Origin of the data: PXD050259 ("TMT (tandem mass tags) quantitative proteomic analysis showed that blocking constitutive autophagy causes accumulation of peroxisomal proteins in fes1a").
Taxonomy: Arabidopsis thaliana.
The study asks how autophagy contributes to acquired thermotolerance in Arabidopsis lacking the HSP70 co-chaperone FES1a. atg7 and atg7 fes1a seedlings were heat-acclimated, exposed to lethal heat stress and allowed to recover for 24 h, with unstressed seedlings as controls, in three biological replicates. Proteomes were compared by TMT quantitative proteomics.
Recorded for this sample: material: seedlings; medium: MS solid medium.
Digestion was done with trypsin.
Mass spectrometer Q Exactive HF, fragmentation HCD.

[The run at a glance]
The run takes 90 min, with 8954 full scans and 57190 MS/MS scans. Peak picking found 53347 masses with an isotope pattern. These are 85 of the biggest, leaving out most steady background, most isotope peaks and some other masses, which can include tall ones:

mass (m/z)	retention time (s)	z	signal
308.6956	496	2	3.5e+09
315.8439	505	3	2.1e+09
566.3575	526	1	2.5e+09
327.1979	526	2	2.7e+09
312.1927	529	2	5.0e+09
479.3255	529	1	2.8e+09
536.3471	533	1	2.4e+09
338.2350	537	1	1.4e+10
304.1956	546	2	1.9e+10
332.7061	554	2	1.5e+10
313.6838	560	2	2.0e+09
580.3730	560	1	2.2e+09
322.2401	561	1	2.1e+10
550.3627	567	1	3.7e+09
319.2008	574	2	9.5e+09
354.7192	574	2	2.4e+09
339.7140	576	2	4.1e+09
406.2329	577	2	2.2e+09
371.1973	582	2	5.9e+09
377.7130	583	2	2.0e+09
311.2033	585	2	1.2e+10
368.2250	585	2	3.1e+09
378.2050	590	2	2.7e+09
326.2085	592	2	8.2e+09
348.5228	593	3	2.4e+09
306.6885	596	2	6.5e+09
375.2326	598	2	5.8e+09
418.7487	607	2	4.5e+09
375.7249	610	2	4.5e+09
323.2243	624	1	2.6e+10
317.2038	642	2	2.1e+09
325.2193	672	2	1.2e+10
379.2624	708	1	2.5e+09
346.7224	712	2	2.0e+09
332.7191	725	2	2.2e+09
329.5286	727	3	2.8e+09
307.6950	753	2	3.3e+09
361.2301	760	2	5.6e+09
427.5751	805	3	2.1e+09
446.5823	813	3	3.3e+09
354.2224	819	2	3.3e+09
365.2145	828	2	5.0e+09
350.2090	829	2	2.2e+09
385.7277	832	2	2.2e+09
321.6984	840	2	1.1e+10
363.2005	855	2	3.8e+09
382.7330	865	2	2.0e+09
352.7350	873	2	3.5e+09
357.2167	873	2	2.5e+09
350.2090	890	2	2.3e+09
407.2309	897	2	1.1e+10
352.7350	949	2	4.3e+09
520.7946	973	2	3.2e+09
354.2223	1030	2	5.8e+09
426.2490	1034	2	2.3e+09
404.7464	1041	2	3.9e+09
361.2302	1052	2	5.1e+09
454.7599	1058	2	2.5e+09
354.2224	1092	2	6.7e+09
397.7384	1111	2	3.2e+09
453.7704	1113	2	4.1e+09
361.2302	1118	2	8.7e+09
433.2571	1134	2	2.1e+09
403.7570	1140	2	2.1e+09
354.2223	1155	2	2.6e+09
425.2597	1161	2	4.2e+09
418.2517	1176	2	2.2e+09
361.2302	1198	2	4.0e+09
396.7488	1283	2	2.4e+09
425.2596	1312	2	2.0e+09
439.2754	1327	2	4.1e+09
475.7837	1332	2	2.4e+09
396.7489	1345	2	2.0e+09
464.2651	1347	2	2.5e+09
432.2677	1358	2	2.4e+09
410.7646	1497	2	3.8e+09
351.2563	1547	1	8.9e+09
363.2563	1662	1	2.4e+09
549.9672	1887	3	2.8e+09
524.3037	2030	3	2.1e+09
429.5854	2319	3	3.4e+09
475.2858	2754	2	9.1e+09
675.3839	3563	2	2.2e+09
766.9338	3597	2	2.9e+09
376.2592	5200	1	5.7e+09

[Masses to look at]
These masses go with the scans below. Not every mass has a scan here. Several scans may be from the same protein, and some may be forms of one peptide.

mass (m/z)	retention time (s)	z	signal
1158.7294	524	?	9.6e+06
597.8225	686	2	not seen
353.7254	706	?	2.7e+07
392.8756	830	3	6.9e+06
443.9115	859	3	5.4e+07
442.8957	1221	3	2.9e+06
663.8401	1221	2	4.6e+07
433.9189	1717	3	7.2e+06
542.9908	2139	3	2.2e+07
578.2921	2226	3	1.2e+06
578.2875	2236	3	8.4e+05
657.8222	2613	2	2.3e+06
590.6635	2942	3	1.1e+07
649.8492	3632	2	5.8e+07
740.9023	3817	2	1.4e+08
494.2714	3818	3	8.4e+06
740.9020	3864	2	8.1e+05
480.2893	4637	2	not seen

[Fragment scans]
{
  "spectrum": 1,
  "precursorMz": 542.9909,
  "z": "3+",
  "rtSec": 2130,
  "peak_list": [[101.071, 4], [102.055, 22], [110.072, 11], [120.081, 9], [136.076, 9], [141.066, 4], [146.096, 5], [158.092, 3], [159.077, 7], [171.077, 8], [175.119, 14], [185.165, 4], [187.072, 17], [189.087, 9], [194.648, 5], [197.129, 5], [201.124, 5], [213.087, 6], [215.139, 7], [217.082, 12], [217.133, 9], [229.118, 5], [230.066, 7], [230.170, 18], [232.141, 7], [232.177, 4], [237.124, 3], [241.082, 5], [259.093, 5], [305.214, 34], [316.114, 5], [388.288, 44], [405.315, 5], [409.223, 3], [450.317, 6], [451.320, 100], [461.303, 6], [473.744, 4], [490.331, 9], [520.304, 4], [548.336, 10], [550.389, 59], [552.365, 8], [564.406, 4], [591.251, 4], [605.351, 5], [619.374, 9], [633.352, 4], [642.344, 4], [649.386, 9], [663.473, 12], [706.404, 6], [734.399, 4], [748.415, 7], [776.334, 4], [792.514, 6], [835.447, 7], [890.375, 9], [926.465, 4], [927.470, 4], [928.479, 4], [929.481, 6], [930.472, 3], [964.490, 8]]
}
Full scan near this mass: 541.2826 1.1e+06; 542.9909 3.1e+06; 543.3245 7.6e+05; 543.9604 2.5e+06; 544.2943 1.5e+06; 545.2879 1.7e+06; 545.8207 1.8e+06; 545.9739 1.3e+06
Assignments:
451.320,y1
550.389,y2
663.473,y3
792.514,y4
217.082,b2
649.386,b3
706.404,b4
835.447,b5
964.490,b6
409.223,b5-H2O++
473.744,b6-H2O++
189.087,a2
316.114,internal GEE
619.374,internal K[TMTpro]GE
734.399,internal DK[TMTpro]GE
748.415,internal K[TMTpro]GEE
102.055,imm(E)
305.214,tag ion
Leading candidate: TDK[TMTpro]GEEIVK[TMTpro]
How sure: 99%
Source protein: Dolichyl-diphosphooligosaccharide--protein glycosyltransferase subunit STT3A (STT3A, Q93ZY3)

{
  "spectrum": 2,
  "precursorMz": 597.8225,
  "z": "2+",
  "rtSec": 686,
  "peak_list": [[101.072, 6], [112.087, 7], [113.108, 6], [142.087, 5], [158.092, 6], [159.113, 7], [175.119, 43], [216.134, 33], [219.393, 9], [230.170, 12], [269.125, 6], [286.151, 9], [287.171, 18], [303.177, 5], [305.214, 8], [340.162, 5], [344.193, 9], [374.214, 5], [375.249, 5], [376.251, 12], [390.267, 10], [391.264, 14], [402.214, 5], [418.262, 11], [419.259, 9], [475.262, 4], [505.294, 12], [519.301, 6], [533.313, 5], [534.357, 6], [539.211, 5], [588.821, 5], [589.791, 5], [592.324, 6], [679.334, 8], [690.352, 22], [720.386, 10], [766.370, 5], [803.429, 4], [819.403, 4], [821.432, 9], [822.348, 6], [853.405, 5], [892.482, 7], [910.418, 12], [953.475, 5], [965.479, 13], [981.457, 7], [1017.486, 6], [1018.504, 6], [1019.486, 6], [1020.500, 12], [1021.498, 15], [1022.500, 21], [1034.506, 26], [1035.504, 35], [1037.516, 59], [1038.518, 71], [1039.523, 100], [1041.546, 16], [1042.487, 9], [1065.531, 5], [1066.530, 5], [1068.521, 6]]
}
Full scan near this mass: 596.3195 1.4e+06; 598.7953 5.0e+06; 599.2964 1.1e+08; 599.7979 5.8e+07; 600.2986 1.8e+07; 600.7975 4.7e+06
Assignments:
175.119,y1
303.177,y2
374.214,y3
475.262,y4
690.352,y6
376.251,b1
505.294,b2
592.324,b3
720.386,b4
821.432,b5
158.092,y1-NH3
286.151,y2-NH3
803.429,b5-H2O
588.821,precursor-H2O++
101.072,imm(Q)
112.087,imm(R-NH3)
305.214,tag ion
Leading candidate: [TMTpro]-AESQTAQR
How sure: 99%
Source protein: MGS-like domain-containing protein (At2g35040, A0A5S9X4B6)

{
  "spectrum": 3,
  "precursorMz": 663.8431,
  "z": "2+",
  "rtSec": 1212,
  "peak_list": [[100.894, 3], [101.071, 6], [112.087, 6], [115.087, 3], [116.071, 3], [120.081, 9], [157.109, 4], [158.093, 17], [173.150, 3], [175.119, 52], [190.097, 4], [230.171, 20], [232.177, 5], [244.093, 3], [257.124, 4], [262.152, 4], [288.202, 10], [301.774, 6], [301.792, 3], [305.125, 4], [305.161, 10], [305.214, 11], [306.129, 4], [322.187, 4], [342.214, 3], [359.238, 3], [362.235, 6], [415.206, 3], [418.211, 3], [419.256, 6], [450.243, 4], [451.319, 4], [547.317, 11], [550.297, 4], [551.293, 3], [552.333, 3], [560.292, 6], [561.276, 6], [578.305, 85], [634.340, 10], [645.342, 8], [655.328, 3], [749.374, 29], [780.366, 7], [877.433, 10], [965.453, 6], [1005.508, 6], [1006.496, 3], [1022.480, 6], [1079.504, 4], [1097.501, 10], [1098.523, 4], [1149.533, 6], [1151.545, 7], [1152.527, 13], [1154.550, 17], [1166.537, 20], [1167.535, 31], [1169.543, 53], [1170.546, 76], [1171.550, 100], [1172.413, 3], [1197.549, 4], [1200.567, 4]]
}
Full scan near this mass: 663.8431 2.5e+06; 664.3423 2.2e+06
Assignments:
175.119,y1
322.187,y2
450.243,y3
578.305,y4
780.366,y6
965.453,y8
362.235,b1
419.256,b2
547.317,b3
634.340,b4
749.374,b5
877.433,b6
1005.508,b7
157.109,y1-H2O
158.093,y1-NH3
305.161,y2-NH3
560.292,y4-H2O
561.276,y4-NH3
655.328,precursor-NH3++
101.071,imm(Q)
112.087,imm(R-NH3)
120.081,imm(F)
305.214,tag ion
Leading candidate: [TMTpro]-GGQSDQQFR
How sure: 99%
Source protein: MGS-like domain-containing protein (At2g35040, A0A5S9X4B6)

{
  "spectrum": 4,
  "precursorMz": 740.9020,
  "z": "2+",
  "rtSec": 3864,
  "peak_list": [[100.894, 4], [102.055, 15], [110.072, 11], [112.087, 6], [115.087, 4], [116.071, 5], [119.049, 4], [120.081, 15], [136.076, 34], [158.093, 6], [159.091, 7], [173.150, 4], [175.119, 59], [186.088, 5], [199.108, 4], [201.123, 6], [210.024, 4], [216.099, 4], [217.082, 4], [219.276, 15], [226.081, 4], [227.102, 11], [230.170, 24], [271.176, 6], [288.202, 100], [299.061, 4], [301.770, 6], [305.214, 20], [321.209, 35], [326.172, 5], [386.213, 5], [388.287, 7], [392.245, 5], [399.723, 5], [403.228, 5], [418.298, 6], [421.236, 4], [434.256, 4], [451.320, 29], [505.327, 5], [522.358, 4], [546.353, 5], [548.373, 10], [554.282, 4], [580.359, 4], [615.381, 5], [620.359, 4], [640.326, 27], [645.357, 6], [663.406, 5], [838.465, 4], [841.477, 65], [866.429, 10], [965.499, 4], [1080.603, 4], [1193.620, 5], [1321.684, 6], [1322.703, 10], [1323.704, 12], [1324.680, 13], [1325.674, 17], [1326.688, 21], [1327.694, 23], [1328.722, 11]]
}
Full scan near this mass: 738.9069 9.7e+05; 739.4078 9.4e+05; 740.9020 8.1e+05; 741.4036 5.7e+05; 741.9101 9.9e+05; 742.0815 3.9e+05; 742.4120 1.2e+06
Assignments:
175.119,y1
288.202,y2
403.228,y3
615.381,y5
841.477,y7
421.236,y7++
640.326,b3
866.429,b5
965.499,b6
1193.620,b8
158.093,y1-NH3
271.176,y2-NH3
199.108,internal PE-CO
227.102,internal PE
326.172,internal PEV
554.282,internal PEVID
102.055,imm(E)
112.087,imm(R-NH3)
136.076,imm(Y)
305.214,tag ion
Leading candidate: [TMTpro]-GYDPEVIDIR
How sure: 99%
Source protein: Pyruvate dehydrogenase E1 component subunit beta-2, chloroplastic (PDH-E1 BETA, Q9C6Z3) (or a close relative)

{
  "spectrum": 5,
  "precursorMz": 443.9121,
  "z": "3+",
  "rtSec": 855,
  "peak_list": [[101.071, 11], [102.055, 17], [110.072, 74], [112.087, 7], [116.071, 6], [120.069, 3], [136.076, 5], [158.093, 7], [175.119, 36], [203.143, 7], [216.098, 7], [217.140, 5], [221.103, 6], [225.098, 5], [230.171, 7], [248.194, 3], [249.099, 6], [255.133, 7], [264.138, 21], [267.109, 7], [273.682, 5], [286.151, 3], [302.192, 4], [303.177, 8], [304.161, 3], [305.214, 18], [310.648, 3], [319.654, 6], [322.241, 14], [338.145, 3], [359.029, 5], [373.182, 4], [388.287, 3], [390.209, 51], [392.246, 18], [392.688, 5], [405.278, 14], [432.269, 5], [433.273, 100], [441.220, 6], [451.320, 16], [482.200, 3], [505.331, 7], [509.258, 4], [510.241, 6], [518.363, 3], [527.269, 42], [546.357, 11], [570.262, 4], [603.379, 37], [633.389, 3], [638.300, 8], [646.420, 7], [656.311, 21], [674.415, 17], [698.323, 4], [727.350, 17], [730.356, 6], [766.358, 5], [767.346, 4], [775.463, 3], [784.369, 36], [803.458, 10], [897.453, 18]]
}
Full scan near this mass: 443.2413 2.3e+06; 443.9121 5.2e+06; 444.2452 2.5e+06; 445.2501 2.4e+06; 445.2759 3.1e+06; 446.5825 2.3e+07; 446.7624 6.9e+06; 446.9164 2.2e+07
Assignments:
175.119,y1
303.177,y2
390.209,y3
527.269,y4
264.138,y4++
656.311,y5
727.350,y6
784.369,y7
392.688,y7++
897.453,y8
433.273,b1
546.357,b2
603.379,b3
674.415,b4
803.458,b5
158.093,y1-NH3
286.151,y2-NH3
373.182,y3-NH3
509.258,y4-H2O
510.241,y4-NH3
255.133,y4-H2O++
638.300,y5-H2O
319.654,y5-H2O++
766.358,y7-H2O
767.346,y7-NH3
405.278,a1
518.363,a2
646.420,a4
775.463,a5
216.098,internal SQ
225.098,internal HS
249.099,internal EH-H2O
267.109,internal EH
338.145,internal AEH
482.200,internal EHSQ
101.071,imm(Q)
102.055,imm(E)
110.072,imm(H)
112.087,imm(R-NH3)
305.214,tag ion
Leading candidate: [TMTpro]-QLGAEHSQR
How sure: 99%
Source protein: Pyruvate dehydrogenase E1 component subunit beta-2, chloroplastic (PDH-E1 BETA, Q9C6Z3) (or a close relative)

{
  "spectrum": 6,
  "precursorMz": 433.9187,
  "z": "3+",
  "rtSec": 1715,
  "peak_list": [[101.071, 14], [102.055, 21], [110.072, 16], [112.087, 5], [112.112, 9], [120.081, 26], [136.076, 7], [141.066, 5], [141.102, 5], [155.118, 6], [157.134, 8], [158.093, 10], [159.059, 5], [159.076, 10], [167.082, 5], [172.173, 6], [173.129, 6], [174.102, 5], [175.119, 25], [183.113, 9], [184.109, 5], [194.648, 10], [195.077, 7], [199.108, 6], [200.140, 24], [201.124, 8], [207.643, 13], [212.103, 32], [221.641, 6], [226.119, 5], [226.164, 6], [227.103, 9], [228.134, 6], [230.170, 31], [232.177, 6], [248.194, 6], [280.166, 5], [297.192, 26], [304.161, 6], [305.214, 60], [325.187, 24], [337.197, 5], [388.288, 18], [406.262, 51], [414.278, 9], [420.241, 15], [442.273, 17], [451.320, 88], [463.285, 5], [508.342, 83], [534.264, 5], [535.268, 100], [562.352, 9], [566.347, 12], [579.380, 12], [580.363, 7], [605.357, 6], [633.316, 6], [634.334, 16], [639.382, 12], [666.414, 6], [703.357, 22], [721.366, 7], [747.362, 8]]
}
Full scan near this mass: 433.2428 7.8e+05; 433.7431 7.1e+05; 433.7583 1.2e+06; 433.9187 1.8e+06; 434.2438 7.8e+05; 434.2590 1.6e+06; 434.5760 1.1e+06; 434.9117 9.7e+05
Assignments:
451.320,y1
226.164,y1++
508.342,y2
579.380,y3
666.414,y4
420.241,b1
535.268,b2
634.334,b3
721.366,b4
562.352,y3-NH3
703.357,b4-H2O
305.214,tag ion
Leading candidate: [TMTpro]-DDVSAGK[TMTpro]
How sure: 99%
Source protein: Dolichyl-diphosphooligosaccharide--protein glycosyltransferase subunit STT3A (STT3A, Q93ZY3)

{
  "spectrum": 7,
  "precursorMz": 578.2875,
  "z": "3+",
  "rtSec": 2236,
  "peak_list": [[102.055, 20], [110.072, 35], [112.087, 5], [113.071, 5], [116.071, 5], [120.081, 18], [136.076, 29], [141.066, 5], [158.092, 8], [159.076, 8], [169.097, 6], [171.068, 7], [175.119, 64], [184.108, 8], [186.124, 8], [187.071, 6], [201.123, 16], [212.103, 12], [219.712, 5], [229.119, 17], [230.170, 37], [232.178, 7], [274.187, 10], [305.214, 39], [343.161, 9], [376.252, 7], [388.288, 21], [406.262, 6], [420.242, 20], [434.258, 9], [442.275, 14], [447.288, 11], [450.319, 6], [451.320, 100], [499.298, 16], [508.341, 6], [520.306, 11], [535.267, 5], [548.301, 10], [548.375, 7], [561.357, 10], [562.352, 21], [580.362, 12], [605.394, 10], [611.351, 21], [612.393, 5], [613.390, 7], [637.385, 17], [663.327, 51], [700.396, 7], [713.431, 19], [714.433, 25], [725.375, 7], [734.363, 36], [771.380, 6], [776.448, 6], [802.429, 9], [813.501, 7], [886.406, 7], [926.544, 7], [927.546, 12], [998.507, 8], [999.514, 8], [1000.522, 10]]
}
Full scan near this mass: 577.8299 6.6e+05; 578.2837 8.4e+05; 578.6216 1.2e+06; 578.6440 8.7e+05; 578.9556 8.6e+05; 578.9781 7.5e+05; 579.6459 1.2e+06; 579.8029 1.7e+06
Assignments:
451.320,y1
611.351,y2
771.380,y3
886.406,y4
420.242,b1
548.301,b2
663.327,b3
734.363,b4
520.306,a2
305.214,tag ion
Leading candidate: [TMTpro]-DQDAIDC[Carbamidomethyl]C[Carbamidomethyl]K[TMTpro]
How sure: 99%
Source protein: MGS-like domain-containing protein (At2g35040, A0A5S9X4B6)

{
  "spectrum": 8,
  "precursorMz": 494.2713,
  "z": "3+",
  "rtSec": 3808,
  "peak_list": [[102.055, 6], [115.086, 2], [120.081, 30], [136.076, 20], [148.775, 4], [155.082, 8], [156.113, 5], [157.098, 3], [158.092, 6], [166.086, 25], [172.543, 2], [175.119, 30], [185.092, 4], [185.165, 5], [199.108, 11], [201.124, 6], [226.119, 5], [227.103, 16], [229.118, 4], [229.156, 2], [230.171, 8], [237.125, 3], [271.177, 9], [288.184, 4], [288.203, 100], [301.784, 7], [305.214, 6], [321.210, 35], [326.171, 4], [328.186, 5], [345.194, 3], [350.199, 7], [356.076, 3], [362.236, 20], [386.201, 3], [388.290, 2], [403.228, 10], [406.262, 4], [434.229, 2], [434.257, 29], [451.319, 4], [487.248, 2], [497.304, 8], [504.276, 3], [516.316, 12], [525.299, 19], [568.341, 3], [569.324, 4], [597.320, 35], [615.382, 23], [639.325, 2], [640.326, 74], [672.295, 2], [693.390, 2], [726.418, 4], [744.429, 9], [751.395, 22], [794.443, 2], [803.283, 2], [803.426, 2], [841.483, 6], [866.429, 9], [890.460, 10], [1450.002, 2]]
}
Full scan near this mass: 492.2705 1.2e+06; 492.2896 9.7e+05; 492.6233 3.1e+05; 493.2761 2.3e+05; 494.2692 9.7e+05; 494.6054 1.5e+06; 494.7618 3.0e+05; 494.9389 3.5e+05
Same neutral mass as scan 4, in a different charge state. The peaks in common include that scan's b3, b5, y1, y2, y3, y5 and y7.
Assignments:
175.119,y1
288.203,y2
403.228,y3
516.316,y4
615.382,y5
744.429,y6
841.483,y7
362.236,b1
525.299,b2
640.326,b3
866.429,b5
158.092,y1-NH3
271.177,y2-NH3
386.201,y3-NH3
726.418,y6-H2O
497.304,a2
199.108,internal PE-CO
201.124,internal EV-CO
227.103,internal PE
229.118,internal EV
326.171,internal PEV
328.186,internal VID
102.055,imm(E)
136.076,imm(Y)
305.214,tag ion
Leading candidate: [TMTpro]-GYDPEVIDIR
How sure: 99%
Source protein: Pyruvate dehydrogenase E1 component subunit beta-2, chloroplastic (PDH-E1 BETA, Q9C6Z3) (or a close relative)

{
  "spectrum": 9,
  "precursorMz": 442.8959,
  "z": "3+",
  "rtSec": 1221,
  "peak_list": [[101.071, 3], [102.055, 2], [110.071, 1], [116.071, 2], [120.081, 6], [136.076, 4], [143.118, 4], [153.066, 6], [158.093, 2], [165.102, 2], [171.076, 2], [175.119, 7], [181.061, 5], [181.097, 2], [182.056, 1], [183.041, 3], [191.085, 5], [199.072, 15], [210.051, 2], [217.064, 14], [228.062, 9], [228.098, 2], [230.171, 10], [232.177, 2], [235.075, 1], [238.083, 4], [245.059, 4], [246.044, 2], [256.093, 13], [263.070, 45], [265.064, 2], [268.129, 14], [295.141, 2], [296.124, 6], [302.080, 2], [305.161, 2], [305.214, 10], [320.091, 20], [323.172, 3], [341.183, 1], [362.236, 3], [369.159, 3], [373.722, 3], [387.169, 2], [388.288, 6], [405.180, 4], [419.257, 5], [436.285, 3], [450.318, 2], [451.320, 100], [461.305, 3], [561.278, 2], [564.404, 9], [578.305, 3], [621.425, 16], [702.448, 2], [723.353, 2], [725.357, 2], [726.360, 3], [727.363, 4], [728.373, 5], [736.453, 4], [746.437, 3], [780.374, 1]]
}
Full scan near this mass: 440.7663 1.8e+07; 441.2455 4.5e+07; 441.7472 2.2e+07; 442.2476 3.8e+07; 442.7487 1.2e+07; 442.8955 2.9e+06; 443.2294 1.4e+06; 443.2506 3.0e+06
The same neutral mass as scan 3, at another charge and at about the same time. Shared peaks include scan 3's b1, b2, y1 and y4.
Assignments:
175.119,y1
578.305,y4
362.236,b1
419.257,b2
158.093,y1-NH3
305.161,y2-NH3
561.278,y4-NH3
101.071,imm(Q)
120.081,imm(F)
305.214,tag ion
Leading candidate: [TMTpro]-GGQSDQQFR
How sure: 90%
Source protein: MGS-like domain-containing protein (At2g35040, A0A5S9X4B6)

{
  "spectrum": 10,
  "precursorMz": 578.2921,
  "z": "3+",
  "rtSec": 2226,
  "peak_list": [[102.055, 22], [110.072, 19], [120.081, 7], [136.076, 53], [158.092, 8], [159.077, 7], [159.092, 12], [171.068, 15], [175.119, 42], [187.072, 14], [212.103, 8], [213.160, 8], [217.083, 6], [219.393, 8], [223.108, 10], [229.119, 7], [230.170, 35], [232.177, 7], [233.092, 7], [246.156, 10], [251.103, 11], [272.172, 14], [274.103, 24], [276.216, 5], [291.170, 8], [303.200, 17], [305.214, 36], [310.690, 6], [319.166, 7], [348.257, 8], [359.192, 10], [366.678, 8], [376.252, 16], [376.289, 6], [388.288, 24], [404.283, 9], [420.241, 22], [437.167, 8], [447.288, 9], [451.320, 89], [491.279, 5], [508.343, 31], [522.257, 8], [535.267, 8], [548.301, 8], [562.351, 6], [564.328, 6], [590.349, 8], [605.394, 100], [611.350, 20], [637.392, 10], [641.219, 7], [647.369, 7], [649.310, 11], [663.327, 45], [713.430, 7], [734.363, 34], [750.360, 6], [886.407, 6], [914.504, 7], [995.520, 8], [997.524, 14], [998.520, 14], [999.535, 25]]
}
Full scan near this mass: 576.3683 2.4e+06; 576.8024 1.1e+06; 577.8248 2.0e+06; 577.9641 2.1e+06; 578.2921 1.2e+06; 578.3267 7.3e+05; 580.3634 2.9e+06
Same precursor as scan 7 and at about the same time. Recurring here: that scan's b1, b2, b3, b4, y1, y2 and y4.
Assignments:
451.320,y1
611.350,y2
886.407,y4
420.241,b1
548.301,b2
663.327,b3
734.363,b4
305.214,tag ion
Leading candidate: [TMTpro]-DQDAIDC[Carbamidomethyl]C[Carbamidomethyl]K[TMTpro]
How sure: 90%
Source protein: MGS-like domain-containing protein (At2g35040, A0A5S9X4B6)

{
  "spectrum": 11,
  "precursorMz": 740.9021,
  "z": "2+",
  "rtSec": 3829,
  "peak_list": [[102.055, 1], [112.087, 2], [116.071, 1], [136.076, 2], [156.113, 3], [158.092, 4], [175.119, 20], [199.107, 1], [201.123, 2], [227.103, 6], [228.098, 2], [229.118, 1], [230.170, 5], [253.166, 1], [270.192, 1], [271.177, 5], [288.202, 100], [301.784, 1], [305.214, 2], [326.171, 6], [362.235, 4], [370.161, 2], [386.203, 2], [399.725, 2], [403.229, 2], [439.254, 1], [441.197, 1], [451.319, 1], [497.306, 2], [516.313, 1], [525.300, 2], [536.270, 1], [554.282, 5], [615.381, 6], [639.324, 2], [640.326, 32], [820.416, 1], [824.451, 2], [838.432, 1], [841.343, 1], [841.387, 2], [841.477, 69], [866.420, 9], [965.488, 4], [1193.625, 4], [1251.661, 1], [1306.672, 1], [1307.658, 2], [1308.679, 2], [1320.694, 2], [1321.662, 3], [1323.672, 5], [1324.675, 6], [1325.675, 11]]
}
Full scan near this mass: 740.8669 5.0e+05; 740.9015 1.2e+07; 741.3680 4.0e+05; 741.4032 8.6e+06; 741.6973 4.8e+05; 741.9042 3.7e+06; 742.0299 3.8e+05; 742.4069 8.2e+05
The same precursor as scan 4. Recurring here: that scan's b3, b5, b6, y1, y2, y3, y5 and y7.
Assignments:
175.119,y1
288.202,y2
403.229,y3
516.313,y4
615.381,y5
841.477,y7
362.235,b1
525.300,b2
640.326,b3
866.420,b5
965.488,b6
1306.672,b9
158.092,y1-NH3
270.192,y2-H2O
271.177,y2-NH3
386.203,y3-NH3
824.451,y7-NH3
497.306,a2
199.107,internal PE-CO
201.123,internal EV-CO
227.103,internal PE
229.118,internal EV
326.171,internal PEV
439.254,internal PEVI
441.197,internal DPEV
554.282,internal PEVID
102.055,imm(E)
112.087,imm(R-NH3)
136.076,imm(Y)
305.214,tag ion
Leading candidate: [TMTpro]-GYDPEVIDIR
How sure: 99%
Source protein: Pyruvate dehydrogenase E1 component subunit beta-2, chloroplastic (PDH-E1 BETA, Q9C6Z3) (or a close relative)

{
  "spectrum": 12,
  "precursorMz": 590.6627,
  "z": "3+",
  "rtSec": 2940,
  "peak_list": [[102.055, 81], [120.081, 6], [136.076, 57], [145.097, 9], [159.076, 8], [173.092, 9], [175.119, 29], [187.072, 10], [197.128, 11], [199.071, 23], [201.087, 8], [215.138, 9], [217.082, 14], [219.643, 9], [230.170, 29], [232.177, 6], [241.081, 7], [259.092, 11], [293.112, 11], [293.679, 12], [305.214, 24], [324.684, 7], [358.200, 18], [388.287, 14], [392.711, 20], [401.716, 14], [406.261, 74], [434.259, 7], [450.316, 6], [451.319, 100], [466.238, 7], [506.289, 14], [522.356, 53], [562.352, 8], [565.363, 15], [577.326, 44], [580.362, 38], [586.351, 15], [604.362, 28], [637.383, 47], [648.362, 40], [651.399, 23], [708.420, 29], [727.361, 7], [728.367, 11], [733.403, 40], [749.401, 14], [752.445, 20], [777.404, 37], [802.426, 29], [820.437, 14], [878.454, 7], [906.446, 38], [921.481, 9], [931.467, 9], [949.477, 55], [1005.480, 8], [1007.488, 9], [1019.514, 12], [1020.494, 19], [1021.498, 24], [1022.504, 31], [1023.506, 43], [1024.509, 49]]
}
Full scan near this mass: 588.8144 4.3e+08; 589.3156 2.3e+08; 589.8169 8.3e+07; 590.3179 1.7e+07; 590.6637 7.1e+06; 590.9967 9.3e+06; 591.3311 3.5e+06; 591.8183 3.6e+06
Assignments:
451.319,y1
522.356,y2
637.383,y3
708.420,y4
406.261,b1
604.362,b3
733.403,b4
820.437,b5
949.477,b6
586.351,b3-H2O
802.426,b5-H2O
931.467,b6-H2O
921.481,a6
102.055,imm(E)
305.214,tag ion
Leading candidate: [TMTpro]-TPTESELADAK[TMTpro]
How sure: 99%
Source protein: MGS-like domain-containing protein (At2g35040, A0A5S9X4B6)

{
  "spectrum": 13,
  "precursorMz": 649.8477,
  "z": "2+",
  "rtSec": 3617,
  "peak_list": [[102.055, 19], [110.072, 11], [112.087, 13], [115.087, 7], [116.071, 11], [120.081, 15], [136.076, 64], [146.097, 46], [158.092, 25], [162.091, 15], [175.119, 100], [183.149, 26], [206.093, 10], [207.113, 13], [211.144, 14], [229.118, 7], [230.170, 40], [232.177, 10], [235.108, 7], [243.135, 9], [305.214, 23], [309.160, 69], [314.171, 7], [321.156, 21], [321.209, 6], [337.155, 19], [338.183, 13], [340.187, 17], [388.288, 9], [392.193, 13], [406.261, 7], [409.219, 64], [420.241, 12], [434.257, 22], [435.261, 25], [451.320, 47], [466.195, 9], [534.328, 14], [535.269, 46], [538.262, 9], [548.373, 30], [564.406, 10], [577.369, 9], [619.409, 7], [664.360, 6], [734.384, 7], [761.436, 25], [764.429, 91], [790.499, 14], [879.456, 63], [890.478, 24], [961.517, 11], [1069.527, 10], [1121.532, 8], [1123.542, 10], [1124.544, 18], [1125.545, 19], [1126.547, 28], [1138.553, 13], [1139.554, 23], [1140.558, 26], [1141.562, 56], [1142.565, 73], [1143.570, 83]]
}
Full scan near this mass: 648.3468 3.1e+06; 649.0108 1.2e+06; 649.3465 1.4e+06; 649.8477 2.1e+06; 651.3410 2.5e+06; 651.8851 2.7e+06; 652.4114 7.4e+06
Assignments:
175.119,y1
338.183,y2
409.219,y3
538.262,y4
764.429,y6
879.456,y7
420.241,b1
535.269,b2
761.436,b4
890.478,b5
961.517,b6
158.092,y1-NH3
321.156,y2-NH3
392.193,y3-NH3
314.171,internal LEA
102.055,imm(E)
112.087,imm(R-NH3)
136.076,imm(Y)
305.214,tag ion
Leading candidate: [TMTpro]-DDILEAYR
How sure: 99%
Source protein: MGS-like domain-containing protein (At2g35040, A0A5S9X4B6)

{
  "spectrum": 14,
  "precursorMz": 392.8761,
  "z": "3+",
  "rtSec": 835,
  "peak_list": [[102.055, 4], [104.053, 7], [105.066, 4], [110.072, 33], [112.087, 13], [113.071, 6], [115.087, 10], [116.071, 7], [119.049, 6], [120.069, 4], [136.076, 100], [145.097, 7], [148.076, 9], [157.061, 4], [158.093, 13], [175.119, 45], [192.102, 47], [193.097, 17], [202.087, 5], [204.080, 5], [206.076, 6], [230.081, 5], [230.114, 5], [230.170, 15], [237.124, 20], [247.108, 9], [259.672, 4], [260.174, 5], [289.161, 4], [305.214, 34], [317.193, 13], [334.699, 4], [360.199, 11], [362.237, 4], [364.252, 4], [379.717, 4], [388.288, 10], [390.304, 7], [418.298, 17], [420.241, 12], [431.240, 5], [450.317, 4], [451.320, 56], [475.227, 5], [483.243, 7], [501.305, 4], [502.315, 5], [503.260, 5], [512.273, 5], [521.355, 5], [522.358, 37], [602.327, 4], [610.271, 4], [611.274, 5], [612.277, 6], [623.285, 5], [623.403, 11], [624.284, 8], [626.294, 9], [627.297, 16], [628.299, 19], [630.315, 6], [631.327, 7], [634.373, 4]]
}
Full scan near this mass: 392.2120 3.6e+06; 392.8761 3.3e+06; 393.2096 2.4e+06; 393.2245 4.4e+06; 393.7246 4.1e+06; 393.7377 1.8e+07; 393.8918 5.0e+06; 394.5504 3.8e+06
Assignments:
175.119,y1
483.243,y4
612.277,y5
418.298,b1
158.093,y1-NH3
390.304,a1
102.055,imm(E)
104.053,imm(M)
110.072,imm(H)
112.087,imm(R-NH3)
305.214,tag ion
Leading candidate: [TMTpro]-IM[Oxidation]EGNHR
How sure: 50%
Competing matches: something else - 50%
Source protein: Zinc finger (C3HC4-type RING finger) family protein (IAP1, F4ICB5), if the peptide is right

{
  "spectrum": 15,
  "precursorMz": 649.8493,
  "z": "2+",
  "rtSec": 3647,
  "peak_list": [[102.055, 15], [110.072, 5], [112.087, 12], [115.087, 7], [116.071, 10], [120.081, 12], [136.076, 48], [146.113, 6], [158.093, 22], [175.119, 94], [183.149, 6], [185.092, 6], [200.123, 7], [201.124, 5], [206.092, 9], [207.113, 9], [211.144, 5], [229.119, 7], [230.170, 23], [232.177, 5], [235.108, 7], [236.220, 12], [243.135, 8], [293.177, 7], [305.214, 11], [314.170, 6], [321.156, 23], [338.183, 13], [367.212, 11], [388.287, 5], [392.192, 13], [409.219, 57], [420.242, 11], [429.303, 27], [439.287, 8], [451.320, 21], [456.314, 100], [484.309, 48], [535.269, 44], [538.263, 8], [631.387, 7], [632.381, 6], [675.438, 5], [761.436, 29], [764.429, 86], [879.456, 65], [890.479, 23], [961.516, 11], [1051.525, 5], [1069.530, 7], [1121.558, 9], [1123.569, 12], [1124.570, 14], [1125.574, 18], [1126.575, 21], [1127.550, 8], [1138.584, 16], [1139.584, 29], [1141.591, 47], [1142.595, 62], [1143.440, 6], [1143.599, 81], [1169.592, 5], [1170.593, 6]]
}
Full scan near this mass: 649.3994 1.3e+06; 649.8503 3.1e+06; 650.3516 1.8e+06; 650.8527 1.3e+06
Same precursor as scan 13. Recurring here: that scan's b5, b6, y1, y2, y3, y4, y6 and y7.
Assignments:
175.119,y1
338.183,y2
409.219,y3
538.263,y4
764.429,y6
879.456,y7
420.242,b1
535.269,b2
761.436,b4
890.479,b5
961.516,b6
1124.570,b7
158.093,y1-NH3
321.156,y2-NH3
392.192,y3-NH3
201.124,internal DI-CO
207.113,internal AY-CO
229.119,internal DI
235.108,internal AY
243.135,internal LE
314.170,internal LEA
102.055,imm(E)
112.087,imm(R-NH3)
136.076,imm(Y)
305.214,tag ion
1125.574,b7 13C
1126.575,b7 13C2
Leading candidate: [TMTpro]-DDILEAYR
How sure: 99%
Source protein: MGS-like domain-containing protein (At2g35040, A0A5S9X4B6)

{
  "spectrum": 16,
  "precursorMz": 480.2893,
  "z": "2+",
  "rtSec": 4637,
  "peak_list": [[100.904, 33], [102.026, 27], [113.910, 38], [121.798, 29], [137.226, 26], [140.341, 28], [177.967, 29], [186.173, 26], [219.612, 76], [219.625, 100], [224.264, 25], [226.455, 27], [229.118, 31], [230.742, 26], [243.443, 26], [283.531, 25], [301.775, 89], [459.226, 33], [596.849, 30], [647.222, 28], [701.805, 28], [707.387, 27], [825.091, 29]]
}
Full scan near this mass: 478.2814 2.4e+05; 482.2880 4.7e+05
Assignments: nothing assigned
Leading candidate: unassigned

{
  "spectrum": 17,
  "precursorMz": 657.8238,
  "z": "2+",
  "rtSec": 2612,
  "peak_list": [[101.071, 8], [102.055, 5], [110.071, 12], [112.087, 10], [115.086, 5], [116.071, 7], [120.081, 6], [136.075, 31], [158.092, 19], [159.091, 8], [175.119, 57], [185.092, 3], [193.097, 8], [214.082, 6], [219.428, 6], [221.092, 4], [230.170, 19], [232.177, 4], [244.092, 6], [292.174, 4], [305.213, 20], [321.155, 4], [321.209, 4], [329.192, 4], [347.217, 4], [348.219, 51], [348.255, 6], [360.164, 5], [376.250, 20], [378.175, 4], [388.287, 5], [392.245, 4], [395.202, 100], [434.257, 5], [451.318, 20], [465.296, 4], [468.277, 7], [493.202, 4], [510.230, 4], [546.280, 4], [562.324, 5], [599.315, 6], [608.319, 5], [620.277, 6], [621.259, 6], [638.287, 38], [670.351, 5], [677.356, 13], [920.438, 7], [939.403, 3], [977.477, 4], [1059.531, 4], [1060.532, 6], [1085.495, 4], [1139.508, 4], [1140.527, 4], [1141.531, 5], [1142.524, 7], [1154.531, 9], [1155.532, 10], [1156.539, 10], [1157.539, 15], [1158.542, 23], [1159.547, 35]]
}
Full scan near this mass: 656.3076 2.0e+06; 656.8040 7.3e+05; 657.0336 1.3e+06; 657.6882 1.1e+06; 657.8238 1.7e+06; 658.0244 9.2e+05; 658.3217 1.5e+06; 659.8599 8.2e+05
Assignments:
175.119,y1
395.202,y3
510.230,y4
638.287,y5
376.250,b1
562.324,b2
677.356,b3
920.438,b5
1140.527,b7
158.092,y1-NH3
321.155,y2-NH3
378.175,y3-NH3
493.202,y4-NH3
620.277,y5-H2O
621.259,y5-NH3
348.255,a1
193.097,internal GY-CO
221.092,internal GY
244.092,internal DQ
101.071,imm(Q)
112.087,imm(R-NH3)
136.075,imm(Y)
159.091,imm(W)
305.213,tag ion
1141.531,b7 13C
Leading candidate: [TMTpro]-AWDQDGYR
How sure: 99%
Source protein: Zinc finger (C3HC4-type RING finger) family protein (IAP1, F4ICB5)

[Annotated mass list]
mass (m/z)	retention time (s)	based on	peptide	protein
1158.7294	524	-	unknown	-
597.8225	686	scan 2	[TMTpro]-AESQTAQR	MGS-like domain-containing protein (A0A5S9X4B6)
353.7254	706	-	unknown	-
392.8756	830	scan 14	[TMTpro]-IM[Oxidation]EGNHR (uncertain)	IAP1, if the peptide is right
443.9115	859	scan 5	[TMTpro]-QLGAEHSQR	PDH-E1 BETA (or a close relative)
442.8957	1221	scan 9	[TMTpro]-GGQSDQQFR	MGS-like domain-containing protein (A0A5S9X4B6)
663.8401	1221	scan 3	[TMTpro]-GGQSDQQFR	MGS-like domain-containing protein (A0A5S9X4B6)
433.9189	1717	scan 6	[TMTpro]-DDVSAGK[TMTpro]	STT3A
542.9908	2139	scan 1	TDK[TMTpro]GEEIVK[TMTpro]	STT3A
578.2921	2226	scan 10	[TMTpro]-DQDAIDC[Carbamidomethyl]C[Carbamidomethyl]K[TMTpro]	MGS-like domain-containing protein (A0A5S9X4B6)
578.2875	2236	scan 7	[TMTpro]-DQDAIDC[Carbamidomethyl]C[Carbamidomethyl]K[TMTpro]	MGS-like domain-containing protein (A0A5S9X4B6)
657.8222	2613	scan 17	[TMTpro]-AWDQDGYR	IAP1
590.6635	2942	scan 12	[TMTpro]-TPTESELADAK[TMTpro]	MGS-like domain-containing protein (A0A5S9X4B6)
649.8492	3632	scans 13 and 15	[TMTpro]-DDILEAYR	MGS-like domain-containing protein (A0A5S9X4B6)
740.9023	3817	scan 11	[TMTpro]-GYDPEVIDIR	PDH-E1 BETA (or a close relative)
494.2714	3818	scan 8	[TMTpro]-GYDPEVIDIR	PDH-E1 BETA (or a close relative)
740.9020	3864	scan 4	[TMTpro]-GYDPEVIDIR	PDH-E1 BETA (or a close relative)
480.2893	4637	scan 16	unknown	-

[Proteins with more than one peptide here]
- Scans 1 and 6: 2 peptides of Dolichyl-diphosphooligosaccharide--protein glycosyltransferase subunit STT3A (STT3A, Q93ZY3). These scans cover residues 467-482 of its 779 residues.
- Scans 2, 3, 7, 9, 10, 12, 13 and 15: 5 peptides of MGS-like domain-containing protein (At2g35040, A0A5S9X4B6). These scans cover residues 53-60, 229-237, 358-365, 476-486 and 572-580 of its 596 residues.
- Scans 4, 5, 8 and 11: 2 peptides of Pyruvate dehydrogenase E1 component subunit beta-2, chloroplastic (PDH-E1 BETA, Q9C6Z3). These scans cover residues 206-214 and 309-318 of its 406 residues. Each could also come from a close relative.